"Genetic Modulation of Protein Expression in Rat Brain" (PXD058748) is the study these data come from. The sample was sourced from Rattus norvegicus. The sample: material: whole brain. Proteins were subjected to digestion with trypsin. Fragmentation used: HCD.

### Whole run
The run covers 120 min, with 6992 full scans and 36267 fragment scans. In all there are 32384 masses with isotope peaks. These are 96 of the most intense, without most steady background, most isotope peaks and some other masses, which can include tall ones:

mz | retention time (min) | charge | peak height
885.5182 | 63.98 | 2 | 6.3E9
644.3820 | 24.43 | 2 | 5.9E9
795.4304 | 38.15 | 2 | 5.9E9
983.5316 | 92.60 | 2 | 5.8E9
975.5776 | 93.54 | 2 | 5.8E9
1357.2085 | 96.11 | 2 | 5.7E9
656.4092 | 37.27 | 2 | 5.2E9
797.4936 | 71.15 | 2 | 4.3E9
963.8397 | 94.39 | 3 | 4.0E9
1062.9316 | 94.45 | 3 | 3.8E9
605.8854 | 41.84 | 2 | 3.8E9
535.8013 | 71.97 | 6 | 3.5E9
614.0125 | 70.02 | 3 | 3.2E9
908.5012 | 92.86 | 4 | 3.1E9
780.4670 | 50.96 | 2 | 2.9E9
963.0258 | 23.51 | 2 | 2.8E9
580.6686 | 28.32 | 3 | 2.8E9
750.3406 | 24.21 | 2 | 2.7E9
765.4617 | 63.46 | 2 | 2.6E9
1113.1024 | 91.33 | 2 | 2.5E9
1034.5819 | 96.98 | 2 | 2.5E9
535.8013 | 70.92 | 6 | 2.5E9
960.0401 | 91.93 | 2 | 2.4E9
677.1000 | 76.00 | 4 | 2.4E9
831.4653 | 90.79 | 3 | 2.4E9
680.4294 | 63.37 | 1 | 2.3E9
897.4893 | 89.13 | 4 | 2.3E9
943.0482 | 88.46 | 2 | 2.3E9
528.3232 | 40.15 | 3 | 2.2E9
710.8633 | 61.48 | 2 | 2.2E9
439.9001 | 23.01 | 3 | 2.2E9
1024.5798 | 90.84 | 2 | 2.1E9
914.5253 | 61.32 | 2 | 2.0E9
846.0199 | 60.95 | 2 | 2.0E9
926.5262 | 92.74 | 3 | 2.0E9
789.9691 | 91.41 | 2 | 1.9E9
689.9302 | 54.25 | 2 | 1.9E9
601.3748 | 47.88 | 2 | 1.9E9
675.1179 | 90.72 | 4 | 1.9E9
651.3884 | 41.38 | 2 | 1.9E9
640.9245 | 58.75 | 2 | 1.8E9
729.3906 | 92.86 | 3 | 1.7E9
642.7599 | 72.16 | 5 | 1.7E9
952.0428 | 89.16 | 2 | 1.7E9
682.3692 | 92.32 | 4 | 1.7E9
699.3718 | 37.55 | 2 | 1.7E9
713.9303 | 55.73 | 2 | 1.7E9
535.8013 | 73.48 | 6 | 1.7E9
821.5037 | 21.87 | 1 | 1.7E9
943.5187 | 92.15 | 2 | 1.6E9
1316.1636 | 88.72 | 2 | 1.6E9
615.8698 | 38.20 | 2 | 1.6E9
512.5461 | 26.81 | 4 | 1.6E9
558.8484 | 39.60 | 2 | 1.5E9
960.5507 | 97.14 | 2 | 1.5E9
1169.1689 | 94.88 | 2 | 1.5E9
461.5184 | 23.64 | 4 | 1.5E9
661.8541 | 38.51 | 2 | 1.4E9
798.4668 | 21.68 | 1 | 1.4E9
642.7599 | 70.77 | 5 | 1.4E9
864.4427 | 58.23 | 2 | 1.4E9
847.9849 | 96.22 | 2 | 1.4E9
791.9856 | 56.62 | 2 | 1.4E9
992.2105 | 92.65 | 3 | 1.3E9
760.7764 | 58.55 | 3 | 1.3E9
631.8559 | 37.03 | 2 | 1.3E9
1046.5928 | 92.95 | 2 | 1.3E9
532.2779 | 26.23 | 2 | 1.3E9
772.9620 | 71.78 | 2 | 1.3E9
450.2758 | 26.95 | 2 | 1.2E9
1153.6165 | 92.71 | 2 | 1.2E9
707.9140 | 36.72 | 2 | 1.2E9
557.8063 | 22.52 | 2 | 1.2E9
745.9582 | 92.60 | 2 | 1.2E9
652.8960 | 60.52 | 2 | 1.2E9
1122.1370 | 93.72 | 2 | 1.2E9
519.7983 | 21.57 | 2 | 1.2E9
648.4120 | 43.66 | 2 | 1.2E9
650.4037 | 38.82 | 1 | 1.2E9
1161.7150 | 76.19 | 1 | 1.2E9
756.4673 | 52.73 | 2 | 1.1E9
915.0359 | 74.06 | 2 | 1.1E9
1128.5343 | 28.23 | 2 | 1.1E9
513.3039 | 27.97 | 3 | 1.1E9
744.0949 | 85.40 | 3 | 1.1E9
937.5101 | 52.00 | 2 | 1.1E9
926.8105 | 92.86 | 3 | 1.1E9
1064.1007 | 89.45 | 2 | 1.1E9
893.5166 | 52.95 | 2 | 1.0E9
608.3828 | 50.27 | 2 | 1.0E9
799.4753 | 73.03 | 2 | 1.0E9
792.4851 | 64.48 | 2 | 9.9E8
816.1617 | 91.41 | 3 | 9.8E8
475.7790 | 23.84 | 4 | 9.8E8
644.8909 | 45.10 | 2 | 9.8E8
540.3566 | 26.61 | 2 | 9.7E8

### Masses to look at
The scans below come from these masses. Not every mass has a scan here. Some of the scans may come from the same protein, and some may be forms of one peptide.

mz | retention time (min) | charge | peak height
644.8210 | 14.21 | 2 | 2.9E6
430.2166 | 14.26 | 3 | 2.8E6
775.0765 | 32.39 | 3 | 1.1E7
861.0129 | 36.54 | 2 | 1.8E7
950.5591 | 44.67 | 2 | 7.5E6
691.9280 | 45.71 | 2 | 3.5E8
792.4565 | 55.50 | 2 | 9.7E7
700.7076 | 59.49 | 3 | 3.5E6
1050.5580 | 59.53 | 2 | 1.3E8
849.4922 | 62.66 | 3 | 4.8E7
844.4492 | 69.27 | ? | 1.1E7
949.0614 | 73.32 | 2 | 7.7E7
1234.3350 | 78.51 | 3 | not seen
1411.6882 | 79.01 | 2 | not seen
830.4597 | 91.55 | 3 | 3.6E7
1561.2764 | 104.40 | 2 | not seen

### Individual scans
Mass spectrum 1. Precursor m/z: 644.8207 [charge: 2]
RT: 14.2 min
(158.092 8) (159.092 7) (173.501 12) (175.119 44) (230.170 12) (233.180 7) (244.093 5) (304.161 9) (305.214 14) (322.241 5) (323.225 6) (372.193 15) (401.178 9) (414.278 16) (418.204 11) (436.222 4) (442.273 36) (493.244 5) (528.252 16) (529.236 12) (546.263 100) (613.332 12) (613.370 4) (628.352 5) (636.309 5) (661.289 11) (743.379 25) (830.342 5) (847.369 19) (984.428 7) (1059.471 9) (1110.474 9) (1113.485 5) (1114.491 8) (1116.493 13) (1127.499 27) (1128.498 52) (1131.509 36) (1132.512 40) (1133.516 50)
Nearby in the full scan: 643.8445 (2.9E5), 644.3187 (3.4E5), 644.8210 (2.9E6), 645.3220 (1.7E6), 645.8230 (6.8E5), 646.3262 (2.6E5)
Call: [+304.2071]-HWDQNER
Certainty: 0.99
Other contenders: -
Protein: Amino acid transporter heavy chain SLC3A2 (Slc3a2, Q794F9)
Ion assignments: 158.09 = y1-NH3, 159.09 = imm W, 175.12 = y1, 244.09 = int DQ, 304.16 = y2, 305.21 = intact tag, 401.18 = y3-NH3, 414.28 = a1, 418.20 = y3, 436.22 = b4^2, 442.27 = b1, 493.24 = b5^2, 528.25 = y4-H2O, 529.24 = y4-NH3, 546.26 = y4, 628.35 = b2, 636.31 = p-NH3^2, 661.29 = y5, 743.38 = b3, 830.34 = y6-NH3, 847.37 = y6

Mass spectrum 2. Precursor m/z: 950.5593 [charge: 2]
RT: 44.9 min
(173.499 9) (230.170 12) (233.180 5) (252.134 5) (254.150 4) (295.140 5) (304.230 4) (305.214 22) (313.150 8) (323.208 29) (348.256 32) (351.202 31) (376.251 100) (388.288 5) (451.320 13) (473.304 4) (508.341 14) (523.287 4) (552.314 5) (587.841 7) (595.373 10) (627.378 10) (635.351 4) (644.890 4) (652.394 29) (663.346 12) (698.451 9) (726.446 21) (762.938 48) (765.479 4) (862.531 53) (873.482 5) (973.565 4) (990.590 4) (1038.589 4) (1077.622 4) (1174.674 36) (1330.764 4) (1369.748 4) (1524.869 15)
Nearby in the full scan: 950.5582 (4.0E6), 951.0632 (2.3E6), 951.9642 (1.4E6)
Call: [+304.2071]-APPGVPSQPIGSGK[+304.2071]
Certainty: 0.99
Other contenders: -
Protein: Isoform 4 of Dynamin-1 (Dnm1, P21575-4)
Ion assignments: 252.13 = int PPG, 254.15 = int PGV, 295.14 = int PSQ-H2O, 305.21 = intact tag, 313.15 = int PSQ, 348.26 = a1, 351.20 = int PPGV, 376.25 = b1, 451.32 = y1, 473.30 = b2, 508.34 = y2, 523.29 = int PSQPI, 587.84 = y9^2, 595.37 = y3, 627.38 = b4, 652.39 = y4, 698.45 = a5, 726.45 = b5, 762.94 = y13^2, 765.48 = y5, 862.53 = y6, 973.57 = y7-NH3, 990.59 = y7, 1038.59 = b8, 1077.62 = y8, 1174.67 = y9, 1330.76 = y11, 1524.87 = y13

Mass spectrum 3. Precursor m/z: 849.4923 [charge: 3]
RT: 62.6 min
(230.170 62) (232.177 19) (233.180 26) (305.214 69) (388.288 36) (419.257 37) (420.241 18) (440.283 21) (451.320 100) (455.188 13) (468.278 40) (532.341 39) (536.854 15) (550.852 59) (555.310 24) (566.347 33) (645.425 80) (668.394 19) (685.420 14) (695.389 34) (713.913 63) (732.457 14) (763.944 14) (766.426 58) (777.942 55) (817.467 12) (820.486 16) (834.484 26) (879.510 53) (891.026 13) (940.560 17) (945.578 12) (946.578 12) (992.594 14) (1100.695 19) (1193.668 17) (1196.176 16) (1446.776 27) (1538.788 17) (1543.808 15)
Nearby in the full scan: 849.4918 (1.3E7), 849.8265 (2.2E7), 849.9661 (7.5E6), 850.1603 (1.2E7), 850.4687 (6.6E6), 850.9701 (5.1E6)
Call: [+304.2071]-YSLK[+304.2071]PNDQILAEDK[+304.2071]
Certainty: 0.99
Other contenders: -
Protein: Adenosine kinase (Adk, A0A0G2K6X9)
Ion assignments: 305.21 = intact tag, 440.28 = a1, 451.32 = y1, 455.19 = int PNDQ, 468.28 = b1, 550.85 = b4^2, 555.31 = b2, 566.35 = y2, 668.39 = b3, 695.39 = y3, 713.91 = b7^2, 766.43 = y4, 777.94 = b8^2, 834.48 = b9^2, 879.51 = y5, 891.03 = b10^2, 992.59 = y6, 1100.70 = b4, 1446.78 = y10

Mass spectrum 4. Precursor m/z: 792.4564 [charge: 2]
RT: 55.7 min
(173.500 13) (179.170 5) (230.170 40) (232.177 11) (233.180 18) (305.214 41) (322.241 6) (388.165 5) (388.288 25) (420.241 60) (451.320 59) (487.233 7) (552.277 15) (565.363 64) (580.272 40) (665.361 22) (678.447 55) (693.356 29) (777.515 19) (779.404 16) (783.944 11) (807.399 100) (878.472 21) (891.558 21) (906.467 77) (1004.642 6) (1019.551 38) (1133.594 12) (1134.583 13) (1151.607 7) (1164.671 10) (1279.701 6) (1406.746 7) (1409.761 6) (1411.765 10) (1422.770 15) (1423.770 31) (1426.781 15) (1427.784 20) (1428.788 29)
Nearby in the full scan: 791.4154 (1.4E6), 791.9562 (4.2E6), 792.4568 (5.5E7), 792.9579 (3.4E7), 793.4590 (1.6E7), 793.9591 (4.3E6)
Call: [+304.2071]-DC[+57.0215]LNVLNK[+304.2071]
Certainty: 0.99
Other contenders: -
Protein: Prefoldin subunit 5 (Pfdn5_predicted, A6KCU4)
Ion assignments: 305.21 = intact tag, 388.17 = int C[+57.0215]LN, 420.24 = b1, 451.32 = y1, 487.23 = int C[+57.0215]LNV, 552.28 = a2, 565.36 = y2, 580.27 = b2, 665.36 = a3, 678.45 = y3, 693.36 = b3, 777.52 = y4, 779.40 = a4, 783.94 = p-NH3^2, 807.40 = b4, 878.47 = a5, 891.56 = y5, 906.47 = b5, 1004.64 = y6, 1019.55 = b6, 1133.59 = b7, 1164.67 = y7

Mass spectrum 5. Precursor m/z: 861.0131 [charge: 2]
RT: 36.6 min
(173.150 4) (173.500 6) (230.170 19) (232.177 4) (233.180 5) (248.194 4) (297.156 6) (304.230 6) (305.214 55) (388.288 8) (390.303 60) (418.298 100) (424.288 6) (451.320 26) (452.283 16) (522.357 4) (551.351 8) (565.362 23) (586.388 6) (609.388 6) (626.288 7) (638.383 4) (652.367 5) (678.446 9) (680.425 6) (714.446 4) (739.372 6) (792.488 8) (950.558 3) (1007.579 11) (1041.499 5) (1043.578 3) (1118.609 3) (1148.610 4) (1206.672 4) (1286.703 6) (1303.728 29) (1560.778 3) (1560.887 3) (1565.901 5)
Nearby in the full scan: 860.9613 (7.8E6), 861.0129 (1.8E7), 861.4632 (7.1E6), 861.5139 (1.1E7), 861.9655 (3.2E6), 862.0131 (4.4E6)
Call: [+304.2071]-IPAQGGTNINK[+304.2071]
Certainty: 0.99
Other contenders: -
Protein: Inter alpha-trypsin inhibitor, heavy chain 4 (Itih4, F7EYF5)
Ion assignments: 297.16 = int PAQ, 305.21 = intact tag, 390.30 = a1, 418.30 = b1, 451.32 = y1, 565.36 = y2, 586.39 = b3, 652.37 = y10^2, 678.45 = y3, 714.45 = b4, 792.49 = y4, 950.56 = y6, 1007.58 = y7, 1043.58 = b8, 1118.61 = y8-NH3, 1206.67 = y9, 1286.70 = y10-NH3, 1303.73 = y10

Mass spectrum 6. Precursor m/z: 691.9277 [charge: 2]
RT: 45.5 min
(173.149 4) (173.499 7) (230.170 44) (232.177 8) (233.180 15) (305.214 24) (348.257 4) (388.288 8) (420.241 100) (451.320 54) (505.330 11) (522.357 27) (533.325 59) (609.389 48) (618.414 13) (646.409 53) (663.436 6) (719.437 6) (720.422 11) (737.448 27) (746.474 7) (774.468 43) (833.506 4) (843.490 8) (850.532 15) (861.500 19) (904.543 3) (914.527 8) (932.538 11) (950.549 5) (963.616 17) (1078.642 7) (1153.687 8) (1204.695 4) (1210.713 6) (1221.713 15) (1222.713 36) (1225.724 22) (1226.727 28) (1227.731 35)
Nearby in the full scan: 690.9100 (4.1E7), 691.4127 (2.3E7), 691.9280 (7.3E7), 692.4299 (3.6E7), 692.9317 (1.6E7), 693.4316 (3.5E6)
Call: [+304.2071]-DLLQSAK[+304.2071]
Certainty: 0.99
Other contenders: -
Protein: Amino acid transporter heavy chain SLC3A2 (Slc3a2, Q794F9)
Ion assignments: 305.21 = intact tag, 420.24 = b1, 451.32 = y1, 505.33 = a2, 522.36 = y2, 533.33 = b2, 609.39 = y3, 618.41 = a3, 646.41 = b3, 719.44 = y4-H2O, 720.42 = y4-NH3, 737.45 = y4, 746.47 = a4, 774.47 = b4, 833.51 = y5-NH3, 843.49 = b5-H2O, 850.53 = y5, 861.50 = b5, 904.54 = a6, 914.53 = b6-H2O, 932.54 = b6, 963.62 = y6

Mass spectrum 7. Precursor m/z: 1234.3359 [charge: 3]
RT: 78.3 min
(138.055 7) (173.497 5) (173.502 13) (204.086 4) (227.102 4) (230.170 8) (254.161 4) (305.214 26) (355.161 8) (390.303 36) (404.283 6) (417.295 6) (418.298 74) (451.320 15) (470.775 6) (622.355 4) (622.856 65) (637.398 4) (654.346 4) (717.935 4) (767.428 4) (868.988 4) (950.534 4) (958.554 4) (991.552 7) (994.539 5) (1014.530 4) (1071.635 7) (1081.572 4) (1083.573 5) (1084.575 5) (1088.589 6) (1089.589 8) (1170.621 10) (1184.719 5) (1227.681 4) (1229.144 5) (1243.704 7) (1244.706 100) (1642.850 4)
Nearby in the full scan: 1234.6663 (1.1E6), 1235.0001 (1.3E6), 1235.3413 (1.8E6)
Call: [+304.2071]-IPEQSVLLLHAC[+57.0215]AHNPTGVDPRPEQWK[+304.2071]
Certainty: 0.90
Other contenders: -
Protein: Aspartate aminotransferase, mitochondrial (Got2, P00507)
Ion assignments: 227.10 = int PE, 254.16 = int PR, 305.21 = intact tag, 355.16 = int PEQ, 390.30 = a1, 418.30 = b1, 451.32 = y1, 622.86 = y7^2, 637.40 = y2, 654.35 = int PEQSVL, 717.94 = b10^2, 868.99 = b13^2, 958.55 = b6, 991.55 = y5, 994.54 = b15^2, 1071.64 = b7, 1084.58 = b17-H2O^2, 1184.72 = b8, 1227.68 = y7-NH3, 1229.14 = b20^2, 1244.71 = y7

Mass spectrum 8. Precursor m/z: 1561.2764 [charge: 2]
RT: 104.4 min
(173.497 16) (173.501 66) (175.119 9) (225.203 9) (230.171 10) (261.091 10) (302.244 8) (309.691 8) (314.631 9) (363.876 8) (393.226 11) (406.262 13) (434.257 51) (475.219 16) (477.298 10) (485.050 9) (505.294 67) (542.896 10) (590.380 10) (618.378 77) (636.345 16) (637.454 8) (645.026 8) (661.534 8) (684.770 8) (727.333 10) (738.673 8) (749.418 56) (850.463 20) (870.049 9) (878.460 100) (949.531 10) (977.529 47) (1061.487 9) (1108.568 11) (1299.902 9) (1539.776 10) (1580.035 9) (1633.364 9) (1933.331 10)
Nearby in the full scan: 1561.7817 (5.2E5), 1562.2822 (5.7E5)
Call: [+304.2071]-EALMEVMPYVDILFGNETEAATFAR
Certainty: 0.90
Other contenders: -
Protein: Adenosine kinase (Adk, A0A0G2K6X9)
Ion assignments: 175.12 = y1, 261.09 = int ME, 393.23 = y3, 406.26 = a1, 434.26 = b1, 475.22 = int PYVD, 477.30 = a2, 505.29 = b2, 590.38 = a3, 618.38 = b3, 636.35 = y6, 749.42 = b4, 850.46 = a5, 878.46 = b5, 949.53 = a6, 977.53 = b6, 1108.57 = b7, 1539.78 = y14

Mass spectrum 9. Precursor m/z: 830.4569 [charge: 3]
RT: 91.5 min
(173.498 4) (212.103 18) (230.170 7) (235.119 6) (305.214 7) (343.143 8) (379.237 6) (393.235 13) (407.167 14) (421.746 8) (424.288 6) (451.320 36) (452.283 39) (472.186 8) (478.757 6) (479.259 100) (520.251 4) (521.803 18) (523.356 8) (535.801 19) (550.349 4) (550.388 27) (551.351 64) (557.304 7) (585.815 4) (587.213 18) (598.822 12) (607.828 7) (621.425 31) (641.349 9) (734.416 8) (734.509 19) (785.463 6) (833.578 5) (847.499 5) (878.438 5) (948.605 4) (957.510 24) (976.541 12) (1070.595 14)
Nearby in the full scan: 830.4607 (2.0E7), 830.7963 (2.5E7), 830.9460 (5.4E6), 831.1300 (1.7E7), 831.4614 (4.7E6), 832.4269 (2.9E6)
Call: [+304.2071]-FVPHGDIPNMEDVLAVK[+304.2071]
Certainty: 0.90
Other contenders: -
Protein: Leucine-rich repeat LGI family, member 2 (Lgi2, B5DF14)
Ion assignments: 212.10 = int PN, 235.12 = int PH, 305.21 = intact tag, 343.14 = int PNM, 393.24 = b4^2, 407.17 = int PHGD, 421.75 = b5^2, 424.29 = a1, 451.32 = y1, 452.28 = b1, 472.19 = int PNME, 479.26 = b6^2, 520.25 = int PHGDI, 523.36 = a2, 535.80 = b7^2, 550.39 = y2, 551.35 = b2, 587.21 = int PNMED, 621.43 = y3, 641.35 = b9^2, 734.51 = y4, 785.46 = b4, 833.58 = y5, 878.44 = b13^2, 948.61 = y6, 957.51 = b6, 1070.60 = b7

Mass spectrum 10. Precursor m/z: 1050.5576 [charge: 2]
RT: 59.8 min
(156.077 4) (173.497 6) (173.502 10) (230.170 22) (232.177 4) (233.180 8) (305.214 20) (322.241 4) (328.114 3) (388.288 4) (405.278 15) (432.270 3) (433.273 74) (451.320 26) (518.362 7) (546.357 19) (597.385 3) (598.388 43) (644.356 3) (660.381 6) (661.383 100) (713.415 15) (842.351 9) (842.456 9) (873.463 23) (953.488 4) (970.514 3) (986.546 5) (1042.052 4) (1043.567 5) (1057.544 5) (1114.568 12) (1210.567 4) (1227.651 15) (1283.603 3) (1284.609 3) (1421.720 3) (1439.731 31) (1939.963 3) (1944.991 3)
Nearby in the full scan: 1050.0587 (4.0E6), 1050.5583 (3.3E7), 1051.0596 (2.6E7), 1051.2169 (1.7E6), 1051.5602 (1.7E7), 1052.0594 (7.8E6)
Call: [+304.2071]-QIDPDLGSQEDFK[+304.2071]
Certainty: 0.99
Other contenders: -
Protein: Amino acid transporter heavy chain SLC3A2 (Slc3a2, Q794F9)
Ion assignments: 305.21 = intact tag, 328.11 = int DPD, 405.28 = a1, 433.27 = b1, 451.32 = y1, 518.36 = a2, 546.36 = b2, 598.39 = y2, 644.36 = b3-NH3, 661.38 = b3, 713.42 = y3, 842.46 = y4, 873.46 = b5, 953.49 = y5-NH3, 970.51 = y5, 986.55 = b6, 1042.05 = p-NH3^2, 1043.57 = b7, 1057.54 = y6, 1114.57 = y7, 1227.65 = y8, 1421.72 = y10-H2O, 1439.73 = y10

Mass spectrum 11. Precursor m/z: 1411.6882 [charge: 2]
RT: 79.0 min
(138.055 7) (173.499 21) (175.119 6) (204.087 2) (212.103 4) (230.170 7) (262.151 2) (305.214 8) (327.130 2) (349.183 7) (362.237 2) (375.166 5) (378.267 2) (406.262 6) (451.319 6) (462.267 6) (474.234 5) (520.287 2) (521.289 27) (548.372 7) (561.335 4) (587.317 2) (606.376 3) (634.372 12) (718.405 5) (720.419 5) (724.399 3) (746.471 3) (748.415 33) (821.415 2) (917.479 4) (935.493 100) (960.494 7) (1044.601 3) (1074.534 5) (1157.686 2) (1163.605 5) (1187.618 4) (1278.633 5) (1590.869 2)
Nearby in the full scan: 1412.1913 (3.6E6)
Call: [+304.2071]-TDLNPDNLQGGDDLDPNYVLSSR
Certainty: 0.99
Other contenders: -
Protein: Creatine kinase B-type (Ckb, P07335)
Ion assignments: 175.12 = y1, 212.10 = int NP, 262.15 = y2, 305.21 = intact tag, 327.13 = int NPD, 349.18 = y3, 375.17 = int PNY, 378.27 = a1, 406.26 = b1, 462.27 = y4, 474.23 = int PNYV, 521.29 = b2, 561.34 = y5, 587.32 = int PNYVL, 606.38 = a3, 634.37 = b3, 720.42 = a4, 724.40 = y6, 748.42 = b4, 821.42 = y7-NH3, 917.48 = y8-H2O, 935.49 = y8, 960.49 = b6, 1074.53 = b7, 1163.61 = y10, 1187.62 = b8, 1278.63 = y11

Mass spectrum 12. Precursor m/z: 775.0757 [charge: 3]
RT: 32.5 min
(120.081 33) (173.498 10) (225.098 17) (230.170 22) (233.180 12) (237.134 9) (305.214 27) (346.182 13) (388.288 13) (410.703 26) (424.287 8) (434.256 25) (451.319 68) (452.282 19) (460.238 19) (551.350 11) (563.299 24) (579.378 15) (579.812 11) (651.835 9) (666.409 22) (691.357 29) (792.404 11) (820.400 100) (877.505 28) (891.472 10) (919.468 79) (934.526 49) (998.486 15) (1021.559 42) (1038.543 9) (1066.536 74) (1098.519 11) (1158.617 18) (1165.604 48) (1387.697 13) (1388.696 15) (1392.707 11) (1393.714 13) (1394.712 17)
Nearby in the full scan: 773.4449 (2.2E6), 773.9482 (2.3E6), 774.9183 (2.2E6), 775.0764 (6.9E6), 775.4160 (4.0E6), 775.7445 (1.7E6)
Call: [+304.2071]-EEQEVFVHSGPNSQK[+304.2071]
Certainty: 0.99
Other contenders: -
Protein: A-kinase anchor protein 12 (Akap12, Q5QD51)
Ion assignments: 120.08 = imm F, 225.10 = int HS, 237.13 = int VH, 305.21 = intact tag, 434.26 = b1, 451.32 = y1, 563.30 = b2, 579.38 = y2, 579.81 = y8^2, 651.84 = b8^2, 666.41 = y3, 691.36 = b3, 792.40 = a4, 820.40 = b4, 877.51 = y5, 891.47 = a5, 919.47 = b5, 934.53 = y6, 1021.56 = y7, 1038.54 = a6, 1066.54 = b6, 1158.62 = y8, 1165.60 = b7

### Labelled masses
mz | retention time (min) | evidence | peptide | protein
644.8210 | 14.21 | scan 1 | [+304.2071]-HWDQNER | Slc3a2
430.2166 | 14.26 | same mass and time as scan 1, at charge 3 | [+304.2071]-HWDQNER | Slc3a2
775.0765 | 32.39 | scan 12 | [+304.2071]-EEQEVFVHSGPNSQK[+304.2071] | Akap12
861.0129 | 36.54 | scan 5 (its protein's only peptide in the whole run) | [+304.2071]-IPAQGGTNINK[+304.2071] | Itih4 (rests on one peptide)
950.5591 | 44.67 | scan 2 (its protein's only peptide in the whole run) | [+304.2071]-APPGVPSQPIGSGK[+304.2071] | Dnm1 (rests on one peptide)
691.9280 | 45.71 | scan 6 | [+304.2071]-DLLQSAK[+304.2071] | Slc3a2
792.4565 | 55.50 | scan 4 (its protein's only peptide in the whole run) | [+304.2071]-DC[+57.0215]LNVLNK[+304.2071] | Prefoldin subunit 5 (A6KCU4) (rests on one peptide)
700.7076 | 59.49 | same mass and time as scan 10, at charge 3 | [+304.2071]-QIDPDLGSQEDFK[+304.2071] | Slc3a2
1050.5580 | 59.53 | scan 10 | [+304.2071]-QIDPDLGSQEDFK[+304.2071] | Slc3a2
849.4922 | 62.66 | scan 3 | [+304.2071]-YSLK[+304.2071]PNDQILAEDK[+304.2071] | Adk
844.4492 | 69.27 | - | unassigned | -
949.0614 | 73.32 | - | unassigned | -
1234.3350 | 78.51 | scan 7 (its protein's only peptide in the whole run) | [+304.2071]-IPEQSVLLLHAC[+57.0215]AHNPTGVDPRPEQWK[+304.2071] | Got2 (rests on one peptide)
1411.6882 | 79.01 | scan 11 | [+304.2071]-TDLNPDNLQGGDDLDPNYVLSSR | Ckb
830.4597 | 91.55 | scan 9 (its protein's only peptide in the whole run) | [+304.2071]-FVPHGDIPNMEDVLAVK[+304.2071] | Lgi2 (rests on one peptide)
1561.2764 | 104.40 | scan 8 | [+304.2071]-EALMEVMPYVDILFGNETEAATFAR | Adk

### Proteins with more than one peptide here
- Scans 1, 6 and 10: 3 peptides of Amino acid transporter heavy chain SLC3A2 (Slc3a2, Q794F9). These scans cover residues 172-191 and 450-456 of its 527 residues.
- Scans 3 and 8: 2 peptides of Adenosine kinase (Adk, A0A0G2K6X9). These scans cover residues 89-102 and 266-290 of its 403 residues.